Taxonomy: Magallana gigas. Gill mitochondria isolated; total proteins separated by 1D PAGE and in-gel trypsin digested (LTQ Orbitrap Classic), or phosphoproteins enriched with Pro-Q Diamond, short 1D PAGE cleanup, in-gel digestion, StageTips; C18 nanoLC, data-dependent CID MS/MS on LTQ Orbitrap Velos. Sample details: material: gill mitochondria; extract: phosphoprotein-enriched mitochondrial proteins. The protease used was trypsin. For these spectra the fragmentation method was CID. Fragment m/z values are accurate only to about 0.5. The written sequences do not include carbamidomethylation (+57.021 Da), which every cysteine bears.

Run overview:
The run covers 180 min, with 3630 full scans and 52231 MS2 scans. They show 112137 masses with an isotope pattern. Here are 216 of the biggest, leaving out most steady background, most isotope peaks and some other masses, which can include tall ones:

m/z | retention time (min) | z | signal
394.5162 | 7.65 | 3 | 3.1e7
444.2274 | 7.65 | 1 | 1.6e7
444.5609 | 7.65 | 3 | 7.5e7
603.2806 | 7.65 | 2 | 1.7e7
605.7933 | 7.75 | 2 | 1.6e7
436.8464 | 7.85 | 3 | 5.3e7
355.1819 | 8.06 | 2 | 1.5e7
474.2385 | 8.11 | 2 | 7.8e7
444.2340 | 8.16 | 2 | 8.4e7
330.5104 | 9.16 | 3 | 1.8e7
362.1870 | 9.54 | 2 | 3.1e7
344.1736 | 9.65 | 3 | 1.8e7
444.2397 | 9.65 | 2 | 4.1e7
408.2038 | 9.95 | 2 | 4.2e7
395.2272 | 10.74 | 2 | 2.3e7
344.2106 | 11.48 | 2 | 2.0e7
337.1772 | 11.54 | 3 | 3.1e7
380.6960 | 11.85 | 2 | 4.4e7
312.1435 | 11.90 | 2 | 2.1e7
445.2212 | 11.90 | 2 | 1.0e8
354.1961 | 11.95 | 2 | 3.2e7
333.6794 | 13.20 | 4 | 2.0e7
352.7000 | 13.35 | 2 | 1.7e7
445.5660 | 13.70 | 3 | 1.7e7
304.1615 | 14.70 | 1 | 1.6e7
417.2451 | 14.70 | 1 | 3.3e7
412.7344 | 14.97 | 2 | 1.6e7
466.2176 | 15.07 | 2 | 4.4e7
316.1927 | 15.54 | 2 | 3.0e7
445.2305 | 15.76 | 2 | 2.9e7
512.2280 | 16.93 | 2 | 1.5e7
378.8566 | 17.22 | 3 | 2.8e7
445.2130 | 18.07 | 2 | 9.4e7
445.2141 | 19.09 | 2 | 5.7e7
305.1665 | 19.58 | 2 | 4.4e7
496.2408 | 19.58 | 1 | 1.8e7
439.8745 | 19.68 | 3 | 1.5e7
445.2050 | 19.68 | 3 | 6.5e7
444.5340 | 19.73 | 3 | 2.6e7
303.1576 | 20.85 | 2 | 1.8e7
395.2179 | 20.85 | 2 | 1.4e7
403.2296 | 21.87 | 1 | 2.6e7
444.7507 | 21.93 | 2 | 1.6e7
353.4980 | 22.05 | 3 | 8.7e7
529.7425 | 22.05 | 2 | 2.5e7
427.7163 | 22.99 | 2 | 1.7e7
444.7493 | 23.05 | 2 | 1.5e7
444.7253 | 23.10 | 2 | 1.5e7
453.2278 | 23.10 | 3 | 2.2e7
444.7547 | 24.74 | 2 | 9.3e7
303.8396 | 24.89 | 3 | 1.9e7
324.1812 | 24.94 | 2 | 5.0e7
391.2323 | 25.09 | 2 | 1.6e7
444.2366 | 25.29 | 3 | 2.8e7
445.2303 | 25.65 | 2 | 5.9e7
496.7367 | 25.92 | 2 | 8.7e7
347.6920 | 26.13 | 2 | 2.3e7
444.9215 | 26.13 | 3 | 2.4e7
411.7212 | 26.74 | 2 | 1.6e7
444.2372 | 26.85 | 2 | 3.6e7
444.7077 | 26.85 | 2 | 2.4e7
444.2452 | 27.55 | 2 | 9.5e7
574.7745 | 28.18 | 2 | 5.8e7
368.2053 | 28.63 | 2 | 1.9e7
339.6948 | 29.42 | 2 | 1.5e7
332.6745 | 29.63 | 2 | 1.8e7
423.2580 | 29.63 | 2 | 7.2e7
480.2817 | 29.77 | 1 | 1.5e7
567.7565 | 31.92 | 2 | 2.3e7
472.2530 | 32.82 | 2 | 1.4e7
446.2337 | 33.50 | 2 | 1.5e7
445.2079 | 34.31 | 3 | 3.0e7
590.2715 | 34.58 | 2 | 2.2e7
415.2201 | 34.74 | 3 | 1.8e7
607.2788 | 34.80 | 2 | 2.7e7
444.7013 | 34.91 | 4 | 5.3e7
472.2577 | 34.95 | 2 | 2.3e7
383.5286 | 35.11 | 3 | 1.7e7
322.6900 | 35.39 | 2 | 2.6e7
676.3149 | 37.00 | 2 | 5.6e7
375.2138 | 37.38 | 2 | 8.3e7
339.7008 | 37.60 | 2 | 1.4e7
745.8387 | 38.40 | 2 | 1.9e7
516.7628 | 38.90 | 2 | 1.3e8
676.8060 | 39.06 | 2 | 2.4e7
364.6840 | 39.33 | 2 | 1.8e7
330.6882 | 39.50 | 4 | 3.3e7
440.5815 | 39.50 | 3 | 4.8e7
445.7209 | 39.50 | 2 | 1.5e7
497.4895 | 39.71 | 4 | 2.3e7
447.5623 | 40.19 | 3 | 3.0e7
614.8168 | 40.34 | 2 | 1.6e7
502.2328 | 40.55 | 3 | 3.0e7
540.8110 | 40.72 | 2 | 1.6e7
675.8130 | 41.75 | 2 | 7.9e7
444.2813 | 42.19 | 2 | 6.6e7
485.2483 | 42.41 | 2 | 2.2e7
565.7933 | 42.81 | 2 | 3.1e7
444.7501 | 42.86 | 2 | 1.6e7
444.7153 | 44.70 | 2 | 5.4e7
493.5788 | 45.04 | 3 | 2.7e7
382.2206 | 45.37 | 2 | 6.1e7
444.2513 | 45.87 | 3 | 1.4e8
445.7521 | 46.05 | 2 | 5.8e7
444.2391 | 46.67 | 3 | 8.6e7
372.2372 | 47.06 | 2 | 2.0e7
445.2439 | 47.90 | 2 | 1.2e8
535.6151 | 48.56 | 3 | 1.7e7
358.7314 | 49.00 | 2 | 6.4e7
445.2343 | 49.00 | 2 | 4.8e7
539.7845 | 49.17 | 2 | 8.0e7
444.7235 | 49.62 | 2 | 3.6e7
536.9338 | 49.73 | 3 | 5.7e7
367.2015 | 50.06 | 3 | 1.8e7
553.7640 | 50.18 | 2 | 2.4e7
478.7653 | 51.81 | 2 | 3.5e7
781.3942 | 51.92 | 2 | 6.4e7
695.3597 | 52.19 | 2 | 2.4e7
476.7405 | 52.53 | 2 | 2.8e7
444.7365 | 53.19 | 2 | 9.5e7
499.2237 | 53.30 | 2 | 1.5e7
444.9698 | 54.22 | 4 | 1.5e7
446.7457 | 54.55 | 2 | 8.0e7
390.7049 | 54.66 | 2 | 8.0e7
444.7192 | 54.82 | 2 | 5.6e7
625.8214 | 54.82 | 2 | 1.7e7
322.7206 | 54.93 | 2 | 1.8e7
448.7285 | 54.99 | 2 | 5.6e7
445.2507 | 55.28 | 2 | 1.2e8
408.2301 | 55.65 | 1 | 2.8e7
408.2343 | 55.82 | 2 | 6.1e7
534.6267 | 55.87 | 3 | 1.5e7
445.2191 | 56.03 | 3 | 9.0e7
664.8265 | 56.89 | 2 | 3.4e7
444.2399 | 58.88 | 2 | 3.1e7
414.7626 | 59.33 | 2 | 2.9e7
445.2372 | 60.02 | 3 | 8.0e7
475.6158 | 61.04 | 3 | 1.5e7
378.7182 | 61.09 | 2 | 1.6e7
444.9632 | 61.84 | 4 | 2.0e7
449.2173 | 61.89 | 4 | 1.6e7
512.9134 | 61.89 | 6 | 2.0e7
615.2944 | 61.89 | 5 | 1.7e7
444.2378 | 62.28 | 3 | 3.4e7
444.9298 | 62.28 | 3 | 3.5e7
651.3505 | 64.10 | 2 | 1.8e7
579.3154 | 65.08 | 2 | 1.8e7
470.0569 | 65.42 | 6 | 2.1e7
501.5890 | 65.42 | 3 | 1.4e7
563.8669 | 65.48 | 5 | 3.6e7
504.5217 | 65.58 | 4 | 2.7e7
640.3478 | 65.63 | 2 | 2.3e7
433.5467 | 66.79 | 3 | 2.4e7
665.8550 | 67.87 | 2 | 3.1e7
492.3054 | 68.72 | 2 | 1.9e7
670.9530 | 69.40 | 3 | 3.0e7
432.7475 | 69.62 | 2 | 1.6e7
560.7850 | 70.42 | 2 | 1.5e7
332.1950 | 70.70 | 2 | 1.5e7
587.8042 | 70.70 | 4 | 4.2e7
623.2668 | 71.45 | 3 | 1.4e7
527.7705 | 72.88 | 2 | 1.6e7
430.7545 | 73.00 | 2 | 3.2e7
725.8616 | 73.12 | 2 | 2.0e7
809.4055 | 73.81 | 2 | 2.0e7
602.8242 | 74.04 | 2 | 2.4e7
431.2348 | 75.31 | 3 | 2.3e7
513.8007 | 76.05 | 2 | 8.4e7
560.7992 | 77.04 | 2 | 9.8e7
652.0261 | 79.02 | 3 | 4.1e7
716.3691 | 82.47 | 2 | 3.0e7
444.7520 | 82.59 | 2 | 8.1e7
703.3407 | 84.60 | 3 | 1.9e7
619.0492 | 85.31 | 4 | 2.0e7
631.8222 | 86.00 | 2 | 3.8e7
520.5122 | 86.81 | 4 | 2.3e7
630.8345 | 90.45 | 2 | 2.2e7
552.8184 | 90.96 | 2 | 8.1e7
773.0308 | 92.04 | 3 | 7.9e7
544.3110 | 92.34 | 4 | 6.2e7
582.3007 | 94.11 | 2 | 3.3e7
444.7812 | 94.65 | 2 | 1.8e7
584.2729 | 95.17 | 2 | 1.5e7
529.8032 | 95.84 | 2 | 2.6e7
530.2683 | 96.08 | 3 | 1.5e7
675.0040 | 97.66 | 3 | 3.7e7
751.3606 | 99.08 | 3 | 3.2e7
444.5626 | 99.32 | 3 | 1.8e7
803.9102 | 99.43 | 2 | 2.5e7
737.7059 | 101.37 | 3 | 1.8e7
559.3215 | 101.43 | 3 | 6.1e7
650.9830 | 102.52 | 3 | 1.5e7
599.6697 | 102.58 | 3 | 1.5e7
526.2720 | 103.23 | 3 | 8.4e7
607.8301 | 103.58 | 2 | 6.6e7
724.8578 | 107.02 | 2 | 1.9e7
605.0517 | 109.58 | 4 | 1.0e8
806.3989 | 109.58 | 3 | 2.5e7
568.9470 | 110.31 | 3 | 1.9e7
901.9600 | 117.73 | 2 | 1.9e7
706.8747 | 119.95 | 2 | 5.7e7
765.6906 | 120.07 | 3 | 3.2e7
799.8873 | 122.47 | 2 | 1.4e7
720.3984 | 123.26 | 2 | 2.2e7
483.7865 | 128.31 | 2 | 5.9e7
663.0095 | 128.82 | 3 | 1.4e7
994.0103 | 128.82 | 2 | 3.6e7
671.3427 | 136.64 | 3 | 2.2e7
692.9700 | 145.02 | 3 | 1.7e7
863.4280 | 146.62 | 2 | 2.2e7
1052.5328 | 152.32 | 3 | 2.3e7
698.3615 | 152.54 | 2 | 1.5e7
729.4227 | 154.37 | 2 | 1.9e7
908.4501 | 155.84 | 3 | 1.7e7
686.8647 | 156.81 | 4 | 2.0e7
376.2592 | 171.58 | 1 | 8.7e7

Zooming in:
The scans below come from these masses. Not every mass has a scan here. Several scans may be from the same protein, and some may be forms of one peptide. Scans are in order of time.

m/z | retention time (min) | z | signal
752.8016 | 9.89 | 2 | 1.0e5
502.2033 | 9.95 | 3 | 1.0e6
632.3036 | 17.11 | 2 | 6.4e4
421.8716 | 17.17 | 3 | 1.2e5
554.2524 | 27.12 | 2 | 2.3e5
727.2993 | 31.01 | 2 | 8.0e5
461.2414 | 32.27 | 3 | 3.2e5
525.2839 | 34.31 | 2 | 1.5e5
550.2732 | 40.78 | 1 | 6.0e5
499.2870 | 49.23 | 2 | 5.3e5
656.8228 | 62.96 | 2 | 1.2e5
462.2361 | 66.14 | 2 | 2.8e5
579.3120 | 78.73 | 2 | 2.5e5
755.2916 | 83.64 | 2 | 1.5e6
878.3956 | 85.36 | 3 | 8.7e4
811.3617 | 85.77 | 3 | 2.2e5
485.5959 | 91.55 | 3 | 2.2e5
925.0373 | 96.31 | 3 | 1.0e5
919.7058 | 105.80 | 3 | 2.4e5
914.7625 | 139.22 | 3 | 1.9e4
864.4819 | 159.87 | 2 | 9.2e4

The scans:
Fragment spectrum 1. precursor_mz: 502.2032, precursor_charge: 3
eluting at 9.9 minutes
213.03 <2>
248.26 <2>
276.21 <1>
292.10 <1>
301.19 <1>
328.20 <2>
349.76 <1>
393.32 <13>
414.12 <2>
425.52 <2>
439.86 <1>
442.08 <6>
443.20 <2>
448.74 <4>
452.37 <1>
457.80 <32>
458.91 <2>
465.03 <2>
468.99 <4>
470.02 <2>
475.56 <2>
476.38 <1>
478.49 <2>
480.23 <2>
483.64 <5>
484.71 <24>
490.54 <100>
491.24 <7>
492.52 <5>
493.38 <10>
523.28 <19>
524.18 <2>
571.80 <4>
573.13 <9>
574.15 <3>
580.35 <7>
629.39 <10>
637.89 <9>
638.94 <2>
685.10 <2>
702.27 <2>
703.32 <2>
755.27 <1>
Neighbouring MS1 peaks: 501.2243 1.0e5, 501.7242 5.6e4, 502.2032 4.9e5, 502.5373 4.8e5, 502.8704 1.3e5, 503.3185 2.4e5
Rank 1: ETDNMESDANHNK (prob. 0.99)
Source protein: GOLD domain-containing protein (A0A8W8K184, Magallana gigas)
Assignments:
m/z 457.80: y8^2
m/z 523.28: y9^2
m/z 393.32: y7^2
m/z 637.89: y11^2
m/z 573.13: b5-18
m/z 580.35: y10^2
m/z 442.08: b4-18
m/z 448.74: y8-18^2

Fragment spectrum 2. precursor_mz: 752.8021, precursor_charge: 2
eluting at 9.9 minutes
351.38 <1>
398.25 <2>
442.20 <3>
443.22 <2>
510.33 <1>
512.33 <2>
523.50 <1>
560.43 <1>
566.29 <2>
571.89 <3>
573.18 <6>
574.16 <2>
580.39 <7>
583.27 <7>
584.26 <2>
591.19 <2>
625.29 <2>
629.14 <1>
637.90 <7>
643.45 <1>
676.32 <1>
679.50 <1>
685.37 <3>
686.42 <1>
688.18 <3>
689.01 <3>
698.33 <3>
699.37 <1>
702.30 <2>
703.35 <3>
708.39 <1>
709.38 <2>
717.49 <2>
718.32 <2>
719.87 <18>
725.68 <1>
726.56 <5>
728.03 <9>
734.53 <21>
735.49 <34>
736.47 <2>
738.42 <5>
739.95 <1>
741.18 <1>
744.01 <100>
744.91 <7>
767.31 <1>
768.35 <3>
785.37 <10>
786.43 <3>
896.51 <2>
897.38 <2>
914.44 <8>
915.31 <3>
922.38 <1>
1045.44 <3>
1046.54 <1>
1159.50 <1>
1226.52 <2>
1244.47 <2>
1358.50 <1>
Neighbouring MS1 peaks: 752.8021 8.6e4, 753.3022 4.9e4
Rank 1: ETDNMESDANHNK (prob. 0.99)
Source protein: GOLD domain-containing protein (A0A8W8K184, Magallana gigas)
Assignments:
m/z 744.01: parent-18^2
m/z 785.37: y7
m/z 914.44: y8
m/z 580.39: y10^2
m/z 583.27: y5
m/z 637.90: y11^2
m/z 573.18: b5-18
m/z 698.33: y6
m/z 703.35: b6-17
m/z 768.35: y7-17
m/z 786.43: y7 M+1
m/z 1045.44: y9
m/z 915.31: y8 M+1
m/z 442.20: b4-18
m/z 702.30: b6-18
m/z 897.38: y8-17
m/z 512.33: y4
m/z 1244.47: b11
m/z 584.26: y5 M+1
m/z 398.25: y3
m/z 699.37: y6 M+1
m/z 1046.54: y9 M+1

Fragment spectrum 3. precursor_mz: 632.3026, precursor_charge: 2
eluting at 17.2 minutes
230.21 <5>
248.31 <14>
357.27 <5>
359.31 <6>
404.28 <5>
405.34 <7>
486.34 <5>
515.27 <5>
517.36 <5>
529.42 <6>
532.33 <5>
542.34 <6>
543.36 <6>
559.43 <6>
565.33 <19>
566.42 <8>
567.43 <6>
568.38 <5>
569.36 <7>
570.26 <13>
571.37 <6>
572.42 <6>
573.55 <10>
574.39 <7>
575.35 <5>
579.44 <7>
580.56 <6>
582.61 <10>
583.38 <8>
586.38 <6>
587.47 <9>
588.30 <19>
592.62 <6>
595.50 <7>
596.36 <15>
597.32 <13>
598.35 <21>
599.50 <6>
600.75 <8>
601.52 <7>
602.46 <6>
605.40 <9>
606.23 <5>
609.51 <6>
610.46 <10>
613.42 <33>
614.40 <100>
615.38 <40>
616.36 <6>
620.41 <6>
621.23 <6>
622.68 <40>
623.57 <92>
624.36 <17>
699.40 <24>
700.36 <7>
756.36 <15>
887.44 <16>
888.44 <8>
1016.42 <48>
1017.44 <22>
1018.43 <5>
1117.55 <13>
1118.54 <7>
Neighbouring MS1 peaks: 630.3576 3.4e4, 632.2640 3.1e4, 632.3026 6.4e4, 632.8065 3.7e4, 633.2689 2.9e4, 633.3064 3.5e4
Rank 1: RAENVEGMETK (prob. 0.99)
Source protein: Uncharacterized protein (A0A8W8NIP4, Magallana gigas)
Assignments:
m/z 623.57: parent-18^2
m/z 1016.42: b9
m/z 699.40: b6
m/z 1017.44: b9 M+1
m/z 565.33: y5
m/z 887.44: b8
m/z 756.36: b7
m/z 248.31: y2
m/z 570.26: b5
m/z 1117.55: b10
m/z 888.44: b8 M+1
m/z 566.42: y5 M+1
m/z 1118.54: b10 M+1
m/z 700.36: b6 M+1
m/z 542.34: a5
m/z 359.31: y3-18
m/z 571.37: b5 M+1
m/z 357.27: b3
m/z 230.21: y2-18

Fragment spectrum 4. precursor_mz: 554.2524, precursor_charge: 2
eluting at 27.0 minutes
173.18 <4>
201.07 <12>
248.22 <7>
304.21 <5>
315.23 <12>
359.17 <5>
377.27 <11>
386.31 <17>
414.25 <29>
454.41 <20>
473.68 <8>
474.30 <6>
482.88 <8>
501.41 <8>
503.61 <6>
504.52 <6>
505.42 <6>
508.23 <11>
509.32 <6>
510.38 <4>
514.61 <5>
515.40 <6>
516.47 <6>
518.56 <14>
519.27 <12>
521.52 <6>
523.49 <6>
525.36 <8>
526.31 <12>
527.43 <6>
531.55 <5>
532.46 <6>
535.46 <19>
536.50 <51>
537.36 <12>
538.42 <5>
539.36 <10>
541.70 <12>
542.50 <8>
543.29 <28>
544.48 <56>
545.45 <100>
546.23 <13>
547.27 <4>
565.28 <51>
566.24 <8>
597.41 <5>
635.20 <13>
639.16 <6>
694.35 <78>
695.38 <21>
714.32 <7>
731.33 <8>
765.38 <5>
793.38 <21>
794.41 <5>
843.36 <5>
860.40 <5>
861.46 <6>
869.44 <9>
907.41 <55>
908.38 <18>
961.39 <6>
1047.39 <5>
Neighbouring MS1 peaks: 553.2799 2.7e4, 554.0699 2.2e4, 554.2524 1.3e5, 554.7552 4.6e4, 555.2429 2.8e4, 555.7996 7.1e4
Relative to scan 3, this peptide measures about 156.10 Da lighter. Recurring here: that scan's y2 and y5. Shifted by that mass: that scan's b3 to 201.07 (b2 here), b5 to 414.25 (b4 here), b6 to 543.29 (b5 here), b8 to 731.33 (b7 here), b9 to 860.40 (b8 here).
Rank 1: AENVEGMETK (prob. 0.99)
Source protein: Uncharacterized protein (A0A8W8NIP4, Magallana gigas)
Assignments:
m/z 545.45: parent-18^2
m/z 694.35: y6
m/z 907.41: y8
m/z 565.28: y5
m/z 414.25: b4
m/z 543.29: b5
m/z 793.38: y7
m/z 695.38: y6 M+1
m/z 454.41: y8^2
m/z 908.38: y8 M+1
m/z 386.31: a4
m/z 201.07: b2
m/z 526.31: b5-17
m/z 315.23: b3
m/z 508.23: y4
m/z 377.27: y3
m/z 731.33: b7
m/z 566.24: y5 M+1
m/z 714.32: b7-17
m/z 248.22: y2
m/z 961.39: b9
m/z 359.17: y3-18
m/z 860.40: b8
m/z 843.36: b8-17
m/z 794.41: y7 M+1
m/z 173.18: a2

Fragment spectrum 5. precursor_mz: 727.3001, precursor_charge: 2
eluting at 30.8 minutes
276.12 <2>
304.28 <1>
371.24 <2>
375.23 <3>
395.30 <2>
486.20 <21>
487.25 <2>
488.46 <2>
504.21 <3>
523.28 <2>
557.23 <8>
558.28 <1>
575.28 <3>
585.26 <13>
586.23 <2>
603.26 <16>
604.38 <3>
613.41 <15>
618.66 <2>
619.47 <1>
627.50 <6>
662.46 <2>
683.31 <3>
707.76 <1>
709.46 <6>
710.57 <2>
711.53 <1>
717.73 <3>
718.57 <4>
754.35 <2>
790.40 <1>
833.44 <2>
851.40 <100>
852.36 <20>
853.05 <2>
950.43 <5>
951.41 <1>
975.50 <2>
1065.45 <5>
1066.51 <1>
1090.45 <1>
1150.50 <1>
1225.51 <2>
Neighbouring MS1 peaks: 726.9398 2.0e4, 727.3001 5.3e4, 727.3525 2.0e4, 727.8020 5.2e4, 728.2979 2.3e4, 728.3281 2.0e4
Rank 1: EVCDVPACSSSDK (prob. 0.99)
Source protein: a variant or close relative of Neurogenic locus Notch protein (CGI_10012796, K1PXE0, Magallana gigas)
Assignments:
m/z 851.40: y8
m/z 486.20: b4-18
m/z 852.36: y8 M+1
m/z 603.26: b5
m/z 613.41: y11^2
m/z 585.26: b5-18
m/z 1065.45: y10
m/z 950.43: y9
m/z 575.28: a5
m/z 504.21: b4
m/z 683.31: y6
m/z 604.38: b5 M+1
m/z 371.24: b3-18
m/z 1225.51: y11
m/z 523.28: y5
m/z 487.25: b4-18 M+1
m/z 586.23: b5-18 M+1
m/z 1066.51: y10 M+1
m/z 951.41: y9 M+1

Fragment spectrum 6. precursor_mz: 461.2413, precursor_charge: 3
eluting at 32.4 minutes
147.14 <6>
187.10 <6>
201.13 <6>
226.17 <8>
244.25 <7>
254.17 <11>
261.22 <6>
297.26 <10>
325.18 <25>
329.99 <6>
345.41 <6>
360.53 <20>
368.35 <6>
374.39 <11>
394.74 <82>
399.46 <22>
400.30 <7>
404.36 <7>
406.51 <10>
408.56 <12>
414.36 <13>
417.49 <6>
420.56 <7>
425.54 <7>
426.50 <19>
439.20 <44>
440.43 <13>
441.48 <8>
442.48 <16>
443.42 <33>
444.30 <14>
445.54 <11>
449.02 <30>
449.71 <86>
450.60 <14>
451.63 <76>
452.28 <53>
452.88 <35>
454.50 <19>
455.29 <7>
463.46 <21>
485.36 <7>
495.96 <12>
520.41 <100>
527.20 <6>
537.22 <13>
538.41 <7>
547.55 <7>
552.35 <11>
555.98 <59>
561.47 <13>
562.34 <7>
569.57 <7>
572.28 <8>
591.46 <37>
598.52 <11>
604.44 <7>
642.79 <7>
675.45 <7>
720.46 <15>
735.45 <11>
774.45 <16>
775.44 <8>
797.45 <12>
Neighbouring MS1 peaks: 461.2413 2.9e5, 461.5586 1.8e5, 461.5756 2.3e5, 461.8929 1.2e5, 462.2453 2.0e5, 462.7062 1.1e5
Rank 1: EAAANKPYYLNK (prob. 0.99)
Source protein: receptor protein-tyrosine kinase (A0A8W8LMA4, Magallana gigas)
Assignments:
m/z 520.41: y8^2
m/z 394.74: y10^3
m/z 555.98: y9^2
m/z 439.20: b5-18
m/z 591.46: y10^2
m/z 325.18: b4-18
m/z 399.46: y6^2
m/z 463.46: y7^2
m/z 414.36: b8-18^2
m/z 537.22: y4
m/z 561.47: b10^2
m/z 495.96: b9-18^2
m/z 797.45: y6
m/z 374.39: y3
m/z 254.17: b3-18
m/z 552.35: b10-18^2
m/z 261.22: y2
m/z 147.14: y1
m/z 201.13: b2

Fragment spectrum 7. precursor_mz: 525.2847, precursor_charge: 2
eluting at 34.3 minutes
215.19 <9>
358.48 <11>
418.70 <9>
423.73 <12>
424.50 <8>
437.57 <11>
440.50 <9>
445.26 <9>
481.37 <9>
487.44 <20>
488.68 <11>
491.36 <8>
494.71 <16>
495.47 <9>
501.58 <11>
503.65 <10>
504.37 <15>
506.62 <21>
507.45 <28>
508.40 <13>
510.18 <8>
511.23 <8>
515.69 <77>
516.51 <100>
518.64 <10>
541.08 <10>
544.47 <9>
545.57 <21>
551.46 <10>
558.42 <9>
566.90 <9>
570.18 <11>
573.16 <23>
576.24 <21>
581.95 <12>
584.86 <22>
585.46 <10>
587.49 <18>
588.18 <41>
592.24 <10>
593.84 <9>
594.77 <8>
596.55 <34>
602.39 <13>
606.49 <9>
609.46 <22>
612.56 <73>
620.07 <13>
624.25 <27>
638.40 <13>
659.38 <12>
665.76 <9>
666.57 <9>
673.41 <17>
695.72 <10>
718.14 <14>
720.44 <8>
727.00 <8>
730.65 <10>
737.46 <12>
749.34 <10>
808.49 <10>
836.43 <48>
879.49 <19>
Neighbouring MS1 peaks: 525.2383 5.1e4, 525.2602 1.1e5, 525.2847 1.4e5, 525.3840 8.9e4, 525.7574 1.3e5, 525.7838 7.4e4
Rank 1: VAAAVQEYAK (prob. 0.90)
Source protein: Putative aminopeptidase W07G4.4 (CGI_10000669, K1PVV6, Magallana gigas)
Assignments:
m/z 516.51: parent-18^2
m/z 879.49: y8
m/z 638.40: y5
m/z 737.46: y6
m/z 808.49: y7
m/z 510.18: y4
m/z 720.44: y6-17

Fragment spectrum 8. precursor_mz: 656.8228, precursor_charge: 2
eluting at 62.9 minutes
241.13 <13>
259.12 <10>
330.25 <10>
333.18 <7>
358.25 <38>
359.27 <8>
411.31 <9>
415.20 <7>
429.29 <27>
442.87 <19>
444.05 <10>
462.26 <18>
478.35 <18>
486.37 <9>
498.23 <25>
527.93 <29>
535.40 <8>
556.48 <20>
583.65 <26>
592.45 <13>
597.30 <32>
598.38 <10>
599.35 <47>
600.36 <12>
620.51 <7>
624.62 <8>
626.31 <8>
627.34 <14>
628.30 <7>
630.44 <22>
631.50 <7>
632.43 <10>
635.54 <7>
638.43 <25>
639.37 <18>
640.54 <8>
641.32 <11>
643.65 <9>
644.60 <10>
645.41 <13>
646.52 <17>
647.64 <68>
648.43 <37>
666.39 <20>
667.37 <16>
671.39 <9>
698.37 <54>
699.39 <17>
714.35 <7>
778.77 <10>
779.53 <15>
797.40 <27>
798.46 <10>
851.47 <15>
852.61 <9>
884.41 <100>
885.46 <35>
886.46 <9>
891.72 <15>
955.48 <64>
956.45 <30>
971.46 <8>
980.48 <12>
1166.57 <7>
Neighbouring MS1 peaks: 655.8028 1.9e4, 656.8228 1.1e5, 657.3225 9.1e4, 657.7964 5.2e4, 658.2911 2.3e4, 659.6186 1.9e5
Rank 1: (ac)-SEVASVVHEGEK (prob. 0.99)
Source protein: Cytochrome c oxidase assembly protein COX20, mitochondrial (A0A8W8HVY6, Magallana gigas)
Assignments:
m/z 884.41: y8
m/z 647.64: parent-18^2
m/z 955.48: y9
m/z 698.37: y6
m/z 599.35: y5
m/z 358.25: b3
m/z 885.46: y8 M+1
m/z 597.30: b6-18
m/z 956.45: y9 M+1
m/z 527.93: y10^2
m/z 797.40: y7
m/z 429.29: b4
m/z 498.23: b5-18
m/z 442.87: y8^2
m/z 478.35: y9^2
m/z 462.26: y4
m/z 699.39: y6 M+1
m/z 851.47: b8
m/z 241.13: b2-18
m/z 592.45: y11^2
m/z 600.36: y5 M+1
m/z 980.48: b9
m/z 598.38: b6-18 M+1
m/z 259.12: b2
m/z 330.25: a3
m/z 798.46: y7 M+1
m/z 411.31: b4-18
m/z 852.61: b8 M+1
m/z 359.27: b3 M+1
m/z 333.18: y3
m/z 714.35: b7

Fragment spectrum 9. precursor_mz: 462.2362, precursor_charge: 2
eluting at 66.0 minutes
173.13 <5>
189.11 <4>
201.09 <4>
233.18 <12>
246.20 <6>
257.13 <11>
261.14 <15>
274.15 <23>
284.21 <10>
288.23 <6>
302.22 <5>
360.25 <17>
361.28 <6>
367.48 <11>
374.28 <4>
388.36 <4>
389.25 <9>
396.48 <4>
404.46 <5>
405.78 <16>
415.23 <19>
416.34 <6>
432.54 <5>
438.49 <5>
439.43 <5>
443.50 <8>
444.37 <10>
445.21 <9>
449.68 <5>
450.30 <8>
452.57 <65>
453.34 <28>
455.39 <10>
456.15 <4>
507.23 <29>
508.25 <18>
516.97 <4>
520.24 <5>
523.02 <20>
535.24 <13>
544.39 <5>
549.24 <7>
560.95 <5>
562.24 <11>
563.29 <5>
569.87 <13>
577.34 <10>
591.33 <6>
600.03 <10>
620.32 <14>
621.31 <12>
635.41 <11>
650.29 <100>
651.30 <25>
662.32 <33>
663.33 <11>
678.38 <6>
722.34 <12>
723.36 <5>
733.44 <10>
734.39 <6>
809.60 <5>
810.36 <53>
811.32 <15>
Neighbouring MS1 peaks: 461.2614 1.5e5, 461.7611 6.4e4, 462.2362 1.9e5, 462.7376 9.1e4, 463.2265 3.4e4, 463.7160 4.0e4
Rank 1: ICDFGLAK (prob. 0.95)
Source protein: receptor protein-tyrosine kinase (A0A8W8LMA4, Magallana gigas)
Assignments:
m/z 650.29: y6
m/z 810.36: y7
m/z 651.30: y6 M+1
m/z 274.15: b2
m/z 405.78: y7^2
m/z 811.32: y7 M+1
m/z 535.24: y5
m/z 389.25: b3
m/z 246.20: a2
m/z 201.09: y2-17
m/z 388.36: y4

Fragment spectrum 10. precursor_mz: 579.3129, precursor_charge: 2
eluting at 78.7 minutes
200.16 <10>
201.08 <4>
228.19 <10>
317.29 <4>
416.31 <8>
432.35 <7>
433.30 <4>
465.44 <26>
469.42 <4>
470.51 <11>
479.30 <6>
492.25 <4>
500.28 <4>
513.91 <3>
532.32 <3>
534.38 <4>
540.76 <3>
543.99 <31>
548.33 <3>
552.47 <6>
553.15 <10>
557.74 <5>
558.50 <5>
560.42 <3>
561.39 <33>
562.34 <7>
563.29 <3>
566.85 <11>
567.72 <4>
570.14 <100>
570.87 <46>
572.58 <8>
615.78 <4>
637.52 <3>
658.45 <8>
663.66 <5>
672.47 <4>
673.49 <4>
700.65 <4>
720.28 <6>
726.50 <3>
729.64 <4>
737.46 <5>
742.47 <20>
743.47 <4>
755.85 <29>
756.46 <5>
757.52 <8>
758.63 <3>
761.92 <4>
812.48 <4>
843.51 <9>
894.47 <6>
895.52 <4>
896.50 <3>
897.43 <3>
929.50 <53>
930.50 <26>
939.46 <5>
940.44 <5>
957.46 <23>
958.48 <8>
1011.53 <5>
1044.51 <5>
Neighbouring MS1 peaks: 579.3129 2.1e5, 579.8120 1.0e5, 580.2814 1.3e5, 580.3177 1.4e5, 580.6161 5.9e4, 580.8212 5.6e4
Rank 1: LSNTYFTLAK (prob. 0.99)
Source protein: Uncharacterized protein (CGI_10026415, K1QXX6, Magallana gigas)
Assignments:
m/z 570.14: parent-18^2
m/z 561.39: b5-18 or y5-18
m/z 957.46: y8
m/z 742.47: y6
m/z 470.51: y8-18^2
m/z 200.16: y2-18
m/z 843.51: y7
m/z 958.48: y8 M+1
m/z 416.31: b4
m/z 432.35: y4
m/z 479.30: y8^2
m/z 1011.53: b9
m/z 1044.51: y9
m/z 939.46: y8-18
m/z 743.47: y6 M+1
m/z 726.50: b6

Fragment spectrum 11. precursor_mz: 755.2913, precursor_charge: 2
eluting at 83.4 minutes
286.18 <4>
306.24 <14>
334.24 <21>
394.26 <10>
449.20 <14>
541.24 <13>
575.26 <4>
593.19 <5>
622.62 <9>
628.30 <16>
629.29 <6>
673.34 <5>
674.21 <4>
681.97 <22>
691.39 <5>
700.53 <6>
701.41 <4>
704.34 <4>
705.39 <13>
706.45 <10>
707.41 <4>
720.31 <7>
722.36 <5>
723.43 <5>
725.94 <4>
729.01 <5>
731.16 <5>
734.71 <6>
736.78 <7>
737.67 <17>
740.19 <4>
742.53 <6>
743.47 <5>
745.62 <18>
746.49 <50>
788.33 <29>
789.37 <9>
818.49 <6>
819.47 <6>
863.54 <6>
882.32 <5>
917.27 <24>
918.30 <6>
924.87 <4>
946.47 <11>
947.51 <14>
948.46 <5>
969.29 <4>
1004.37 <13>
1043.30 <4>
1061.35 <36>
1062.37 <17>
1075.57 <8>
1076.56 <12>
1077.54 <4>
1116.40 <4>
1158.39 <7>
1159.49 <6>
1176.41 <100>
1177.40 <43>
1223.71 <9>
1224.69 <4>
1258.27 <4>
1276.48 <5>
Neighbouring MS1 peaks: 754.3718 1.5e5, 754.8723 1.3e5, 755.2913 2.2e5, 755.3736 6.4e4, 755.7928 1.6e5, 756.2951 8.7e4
Rank 1: FWDGSECSFCSK (prob. 0.99)
Source protein: Neurogenic locus Notch protein (CGI_10012796, K1PXE0, Magallana gigas)
Assignments:
m/z 1176.41: y10
m/z 746.49: parent-18^2
m/z 1177.40: y10 M+1
m/z 1061.35: y9
m/z 788.33: y6
m/z 917.27: y7
m/z 681.97: y11^2
m/z 334.24: b2
m/z 1062.37: y9 M+1
m/z 628.30: y5
m/z 449.20: b3
m/z 306.24: a2
m/z 1004.37: y8
m/z 541.24: y4
m/z 394.26: y3
m/z 789.37: y6 M+1
m/z 1158.39: y10-18
m/z 918.30: y7 M+1
m/z 629.29: y5 M+1
m/z 593.19: b5
m/z 722.36: b6
m/z 1276.48: b10
m/z 882.32: b7
m/z 1116.40: b9
m/z 575.26: b5-18
m/z 969.29: b8
m/z 704.34: b6-18
m/z 1043.30: y9-18

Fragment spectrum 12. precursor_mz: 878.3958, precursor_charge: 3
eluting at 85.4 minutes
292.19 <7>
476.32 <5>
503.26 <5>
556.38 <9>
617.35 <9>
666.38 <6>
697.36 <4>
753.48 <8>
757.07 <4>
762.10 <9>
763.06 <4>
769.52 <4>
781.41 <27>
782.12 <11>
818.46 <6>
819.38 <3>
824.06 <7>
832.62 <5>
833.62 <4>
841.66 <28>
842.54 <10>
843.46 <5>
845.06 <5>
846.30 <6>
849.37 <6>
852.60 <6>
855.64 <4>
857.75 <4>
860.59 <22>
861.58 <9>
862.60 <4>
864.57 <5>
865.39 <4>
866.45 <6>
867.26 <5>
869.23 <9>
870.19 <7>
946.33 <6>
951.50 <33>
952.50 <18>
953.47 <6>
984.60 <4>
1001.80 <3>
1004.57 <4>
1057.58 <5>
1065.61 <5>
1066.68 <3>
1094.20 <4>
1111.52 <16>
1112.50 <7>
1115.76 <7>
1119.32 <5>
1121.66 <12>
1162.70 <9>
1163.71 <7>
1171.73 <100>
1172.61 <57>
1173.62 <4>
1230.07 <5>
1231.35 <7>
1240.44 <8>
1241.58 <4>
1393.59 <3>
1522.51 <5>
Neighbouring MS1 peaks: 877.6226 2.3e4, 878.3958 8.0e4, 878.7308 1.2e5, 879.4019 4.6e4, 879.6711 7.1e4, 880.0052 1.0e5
Rank 1: TWKQHTESNMGN(deam)PNLGSETNMQK (prob. 0.30); or TWKQHTESNMGNPN(deam)LGSETNMQK (prob. 0.10); or TWKQHTESN(deam)MGNPNLGSETNMQK (prob. 0.10)
The doubt is over which residue is modified.
Source protein: MANSC domain-containing protein (A0A8W8I7S3, Magallana gigas), if the peptide is right
Assignments (best match):
m/z 1121.66: y10
m/z 818.46: y15^2
m/z 503.26: y4-17
m/z 1057.58: b19^2
m/z 757.07: b13^2

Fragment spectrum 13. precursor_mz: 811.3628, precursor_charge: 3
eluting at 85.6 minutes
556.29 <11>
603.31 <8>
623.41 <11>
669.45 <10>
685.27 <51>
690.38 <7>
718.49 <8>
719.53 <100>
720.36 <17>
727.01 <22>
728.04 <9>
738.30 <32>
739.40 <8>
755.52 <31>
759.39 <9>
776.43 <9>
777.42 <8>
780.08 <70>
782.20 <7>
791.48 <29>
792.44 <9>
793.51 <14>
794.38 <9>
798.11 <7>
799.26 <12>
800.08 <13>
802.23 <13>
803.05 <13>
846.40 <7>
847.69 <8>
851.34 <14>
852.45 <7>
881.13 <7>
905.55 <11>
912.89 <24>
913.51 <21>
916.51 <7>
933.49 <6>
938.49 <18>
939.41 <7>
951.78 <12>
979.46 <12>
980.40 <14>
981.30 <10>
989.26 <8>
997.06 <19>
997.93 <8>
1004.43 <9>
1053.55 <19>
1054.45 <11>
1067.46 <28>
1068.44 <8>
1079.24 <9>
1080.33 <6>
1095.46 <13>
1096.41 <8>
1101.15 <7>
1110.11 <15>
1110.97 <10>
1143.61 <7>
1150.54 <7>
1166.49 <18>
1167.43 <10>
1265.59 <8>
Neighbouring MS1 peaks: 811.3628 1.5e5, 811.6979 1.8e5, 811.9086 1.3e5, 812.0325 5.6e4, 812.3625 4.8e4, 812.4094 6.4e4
Rank 1: VNLLSEHGETEQDELDTDMEK (prob. 0.99)
Source protein: Spinster-like protein 2 (CGI_10026002, K1QJV5, Magallana gigas)
Assignments:
m/z 738.30: y6
m/z 791.48: b14^2
m/z 727.01: b13^2
m/z 1053.55: y18^2
m/z 997.06: y17^2
m/z 1110.11: y19^2
m/z 793.51: b7
m/z 851.34: y7
m/z 980.40: y8
m/z 1095.46: y9
m/z 979.46: b9
m/z 905.55: b16^2
m/z 623.41: y5
m/z 669.45: b12^2
m/z 981.30: y8 M+1
m/z 1004.43: b18-18^2
m/z 776.43: b7-17
m/z 1079.24: b19^2
m/z 739.40: y6 M+1
m/z 1096.41: y9 M+1
m/z 1143.61: b20^2
m/z 852.45: y7 M+1
m/z 1101.15: y19-18^2

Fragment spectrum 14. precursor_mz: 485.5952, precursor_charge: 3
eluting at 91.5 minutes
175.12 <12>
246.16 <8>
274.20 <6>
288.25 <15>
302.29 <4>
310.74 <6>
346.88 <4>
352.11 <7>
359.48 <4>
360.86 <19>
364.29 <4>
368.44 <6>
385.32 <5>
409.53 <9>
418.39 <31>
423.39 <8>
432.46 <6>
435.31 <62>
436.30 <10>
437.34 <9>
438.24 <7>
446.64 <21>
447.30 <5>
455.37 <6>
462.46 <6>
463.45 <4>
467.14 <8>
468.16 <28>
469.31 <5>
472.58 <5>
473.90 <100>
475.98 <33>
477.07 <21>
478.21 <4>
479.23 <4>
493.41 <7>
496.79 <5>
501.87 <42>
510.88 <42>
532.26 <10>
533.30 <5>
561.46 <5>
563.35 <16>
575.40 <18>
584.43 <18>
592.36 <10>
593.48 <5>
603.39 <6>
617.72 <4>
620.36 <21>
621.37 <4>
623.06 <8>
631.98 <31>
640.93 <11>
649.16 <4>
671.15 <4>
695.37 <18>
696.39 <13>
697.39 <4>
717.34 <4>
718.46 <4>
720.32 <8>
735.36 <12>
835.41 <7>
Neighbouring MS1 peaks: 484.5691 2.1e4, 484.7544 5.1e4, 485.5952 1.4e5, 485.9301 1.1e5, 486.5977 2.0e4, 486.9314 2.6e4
Rank 1: IHILDQDGQFLR (prob. 0.95)
Source protein: Neurogenic locus Notch protein (CGI_10012796, K1PXE0, Magallana gigas)
Assignments:
m/z 435.31: y3
m/z 510.88: b9^2
m/z 501.87: b9-18^2
m/z 418.39: b7^2
m/z 631.98: b11-18^2
m/z 620.36: y5
m/z 446.64: b8^2
m/z 360.86: b6^2
m/z 584.43: b10^2
m/z 575.40: b10-18^2
m/z 563.35: y4
m/z 288.25: y2
m/z 735.36: y6
m/z 175.12: y1
m/z 640.93: b11^2
m/z 592.36: b5
m/z 436.30: y3 M+1
m/z 720.32: b6
m/z 835.41: b7
m/z 432.46: y7^2
m/z 310.74: y5^2
m/z 368.44: y6^2
m/z 593.48: b5 M+1
m/z 717.34: y6-18
m/z 621.37: y5 M+1
m/z 364.29: b3

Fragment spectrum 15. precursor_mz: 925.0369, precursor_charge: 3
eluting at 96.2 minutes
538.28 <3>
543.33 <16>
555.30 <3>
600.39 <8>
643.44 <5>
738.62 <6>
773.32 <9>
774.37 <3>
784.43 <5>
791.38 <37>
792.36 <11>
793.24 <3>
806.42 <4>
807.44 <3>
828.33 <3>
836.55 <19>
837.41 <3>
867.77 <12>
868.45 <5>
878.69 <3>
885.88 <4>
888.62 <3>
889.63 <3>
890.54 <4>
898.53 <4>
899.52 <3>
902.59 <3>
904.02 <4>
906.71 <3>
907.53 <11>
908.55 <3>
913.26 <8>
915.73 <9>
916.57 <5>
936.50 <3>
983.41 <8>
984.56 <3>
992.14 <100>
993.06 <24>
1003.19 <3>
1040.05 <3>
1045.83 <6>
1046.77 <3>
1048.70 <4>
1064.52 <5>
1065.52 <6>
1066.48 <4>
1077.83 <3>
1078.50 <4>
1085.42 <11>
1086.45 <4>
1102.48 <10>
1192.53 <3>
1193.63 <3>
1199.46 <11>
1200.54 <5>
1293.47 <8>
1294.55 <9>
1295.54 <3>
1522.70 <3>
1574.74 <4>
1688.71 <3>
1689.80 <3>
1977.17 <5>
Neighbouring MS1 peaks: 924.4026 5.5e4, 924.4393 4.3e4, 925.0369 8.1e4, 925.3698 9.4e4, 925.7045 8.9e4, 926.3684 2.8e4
Rank 1: GDTCEDIPDVCNVVNPCTTM(ox)GSCR (prob. 0.90)
Source protein: Fibropellin-1 (CGI_10024098, K1QFQ8, Magallana gigas)
Assignments:
m/z 992.14: y17^2
m/z 791.38: b7
m/z 836.55: y14^2
m/z 543.33: y9^2
m/z 792.36: b7 M+1
m/z 1199.46: y10
m/z 1085.42: y9
m/z 1102.48: b10
m/z 773.32: b7-18
m/z 600.39: y10^2
m/z 1065.52: b19-18^2
m/z 1200.54: y10 M+1
m/z 1048.70: y18^2
m/z 885.88: y15^2
m/z 1086.45: y9 M+1
m/z 1574.74: b14
m/z 774.37: b7-18 M+1
m/z 828.33: y7
m/z 1688.71: b15
m/z 1689.80: b15 M+1
m/z 1003.19: b9

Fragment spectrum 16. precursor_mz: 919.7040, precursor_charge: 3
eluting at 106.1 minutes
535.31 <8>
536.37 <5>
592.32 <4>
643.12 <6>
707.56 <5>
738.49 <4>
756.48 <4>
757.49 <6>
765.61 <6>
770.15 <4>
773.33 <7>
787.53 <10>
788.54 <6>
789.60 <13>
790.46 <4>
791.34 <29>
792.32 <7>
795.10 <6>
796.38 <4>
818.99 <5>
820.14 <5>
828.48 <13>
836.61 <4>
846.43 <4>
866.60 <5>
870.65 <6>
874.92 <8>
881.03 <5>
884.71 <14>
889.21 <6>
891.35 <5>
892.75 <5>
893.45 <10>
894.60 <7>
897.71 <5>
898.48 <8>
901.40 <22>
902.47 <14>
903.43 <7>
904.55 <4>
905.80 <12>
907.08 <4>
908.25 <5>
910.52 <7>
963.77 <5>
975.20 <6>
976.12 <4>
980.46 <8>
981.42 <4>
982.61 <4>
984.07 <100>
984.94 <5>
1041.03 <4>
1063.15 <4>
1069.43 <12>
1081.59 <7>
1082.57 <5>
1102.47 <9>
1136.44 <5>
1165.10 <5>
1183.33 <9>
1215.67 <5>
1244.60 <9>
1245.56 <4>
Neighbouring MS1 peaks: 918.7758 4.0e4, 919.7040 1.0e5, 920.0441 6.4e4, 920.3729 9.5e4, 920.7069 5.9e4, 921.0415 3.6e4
Compared with scan 15, the neutral mass is about 16.00 Da lighter. The peaks in common include that scan's b7 and b10. Shifted by that mass, divided by the ion's charge: scan 15's y9 to 1069.43, y10 to 1183.33, y14^2 to 828.48, y17^2 to 984.07.
Rank 1: GDTCEDIPDVCNVVNPCTTMGSCR (prob. 0.60)
Source protein: Fibropellin-1 (CGI_10024098, K1QFQ8, Magallana gigas), if the peptide is right
Assignments:
m/z 984.07: y17^2
m/z 791.34: b7
m/z 884.71: b16-18^2
m/z 828.48: y14^2
m/z 1069.43: y9
m/z 893.45: b16^2
m/z 1102.47: b10
m/z 1183.33: y10
m/z 1244.60: b11-18
m/z 773.33: b7-18
m/z 792.32: b7 M+1
m/z 1245.56: b11-18 M+1

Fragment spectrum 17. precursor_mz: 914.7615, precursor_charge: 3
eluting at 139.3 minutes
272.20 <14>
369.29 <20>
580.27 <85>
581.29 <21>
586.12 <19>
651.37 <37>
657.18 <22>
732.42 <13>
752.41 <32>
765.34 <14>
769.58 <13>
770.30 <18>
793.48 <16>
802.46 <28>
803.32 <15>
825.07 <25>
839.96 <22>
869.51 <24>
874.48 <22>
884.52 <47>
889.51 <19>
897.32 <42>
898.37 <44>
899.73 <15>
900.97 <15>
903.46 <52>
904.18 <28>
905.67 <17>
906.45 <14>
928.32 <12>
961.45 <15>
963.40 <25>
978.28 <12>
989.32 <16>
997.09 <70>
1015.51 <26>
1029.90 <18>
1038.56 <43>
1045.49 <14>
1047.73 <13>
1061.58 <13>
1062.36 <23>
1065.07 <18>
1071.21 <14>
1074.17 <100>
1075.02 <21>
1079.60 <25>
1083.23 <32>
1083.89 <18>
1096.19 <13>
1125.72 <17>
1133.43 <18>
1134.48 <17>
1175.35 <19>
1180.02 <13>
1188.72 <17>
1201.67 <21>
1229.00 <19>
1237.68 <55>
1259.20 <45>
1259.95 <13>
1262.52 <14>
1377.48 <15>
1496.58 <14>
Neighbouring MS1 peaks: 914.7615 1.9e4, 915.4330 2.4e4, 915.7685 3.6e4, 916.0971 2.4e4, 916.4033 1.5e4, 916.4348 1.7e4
Rank 1: unknown

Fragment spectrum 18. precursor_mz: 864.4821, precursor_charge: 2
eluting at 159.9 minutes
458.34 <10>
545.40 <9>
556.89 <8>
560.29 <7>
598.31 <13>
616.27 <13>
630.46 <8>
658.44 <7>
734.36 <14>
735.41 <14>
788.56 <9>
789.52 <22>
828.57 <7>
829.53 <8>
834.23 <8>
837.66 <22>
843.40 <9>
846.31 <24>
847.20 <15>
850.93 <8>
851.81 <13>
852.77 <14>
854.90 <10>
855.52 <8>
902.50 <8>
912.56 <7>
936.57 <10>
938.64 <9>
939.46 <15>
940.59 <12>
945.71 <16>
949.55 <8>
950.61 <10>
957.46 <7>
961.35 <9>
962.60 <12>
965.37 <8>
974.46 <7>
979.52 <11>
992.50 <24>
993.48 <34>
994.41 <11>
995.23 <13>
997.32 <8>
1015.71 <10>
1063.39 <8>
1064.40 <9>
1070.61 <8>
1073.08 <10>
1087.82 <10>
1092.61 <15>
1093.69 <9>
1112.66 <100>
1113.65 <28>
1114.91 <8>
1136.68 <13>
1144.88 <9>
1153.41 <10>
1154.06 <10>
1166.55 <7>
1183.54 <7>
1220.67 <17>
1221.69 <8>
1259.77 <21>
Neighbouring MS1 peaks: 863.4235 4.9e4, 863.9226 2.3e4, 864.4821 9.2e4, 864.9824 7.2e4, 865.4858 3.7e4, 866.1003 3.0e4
Rank 1: unknown

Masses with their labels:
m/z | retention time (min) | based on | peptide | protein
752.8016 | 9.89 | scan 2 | ETDNMESDANHNK | GOLD domain-containing protein (A0A8W8K184)
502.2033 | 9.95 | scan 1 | ETDNMESDANHNK | GOLD domain-containing protein (A0A8W8K184)
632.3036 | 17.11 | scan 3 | RAENVEGMETK | Uncharacterized protein (A0A8W8NIP4)
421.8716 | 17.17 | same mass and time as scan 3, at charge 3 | RAENVEGMETK | Uncharacterized protein (A0A8W8NIP4)
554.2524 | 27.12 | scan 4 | AENVEGMETK | Uncharacterized protein (A0A8W8NIP4)
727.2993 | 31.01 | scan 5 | EVCDVPACSSSDK | a variant or close relative of Neurogenic locus Notch protein (K1PXE0)
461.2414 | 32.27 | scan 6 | EAAANKPYYLNK | receptor protein-tyrosine kinase (A0A8W8LMA4)
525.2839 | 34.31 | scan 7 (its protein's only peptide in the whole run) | VAAAVQEYAK | Putative aminopeptidase W07G4.4 (K1PVV6) (rests on one peptide)
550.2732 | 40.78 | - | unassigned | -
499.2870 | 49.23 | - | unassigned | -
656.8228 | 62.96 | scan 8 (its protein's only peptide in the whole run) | (ac)-SEVASVVHEGEK | Cytochrome c oxidase assembly protein COX20, mitochondrial (A0A8W8HVY6) (rests on one peptide)
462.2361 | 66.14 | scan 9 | ICDFGLAK | receptor protein-tyrosine kinase (A0A8W8LMA4)
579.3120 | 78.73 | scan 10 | LSNTYFTLAK | Uncharacterized protein (K1QXX6)
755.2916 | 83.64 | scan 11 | FWDGSECSFCSK | Neurogenic locus Notch protein (K1PXE0)
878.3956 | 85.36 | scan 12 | TWKQHTESNMGN(deam)PNLGSETNMQK (only a guess) | MANSC domain-containing protein (A0A8W8I7S3), if the peptide is right
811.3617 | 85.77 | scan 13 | VNLLSEHGETEQDELDTDMEK | Spinster-like protein 2 (K1QJV5)
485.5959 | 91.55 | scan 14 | IHILDQDGQFLR | Neurogenic locus Notch protein (K1PXE0)
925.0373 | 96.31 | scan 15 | GDTCEDIPDVCNVVNPCTTM(ox)GSCR | Fibropellin-1 (K1QFQ8)
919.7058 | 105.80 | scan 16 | GDTCEDIPDVCNVVNPCTTMGSCR (uncertain) | Fibropellin-1 (K1QFQ8), if the peptide is right
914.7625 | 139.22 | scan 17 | unassigned | -
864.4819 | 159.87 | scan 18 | unassigned | -

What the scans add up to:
- Scans 3 and 4: 2 peptides of Uncharacterized protein (A0A8W8NIP4, Magallana gigas). These scans cover residues 130-140 of its 446 residues.
- Scans 5, 11 and 14: 3 peptides of Neurogenic locus Notch protein (CGI_10012796, K1PXE0, Magallana gigas) or of its close relatives.
- Scans 6 and 9: 2 peptides of receptor protein-tyrosine kinase (A0A8W8LMA4, Magallana gigas). These scans cover residues 1086-1097 and 1155-1162 of its 1476 residues.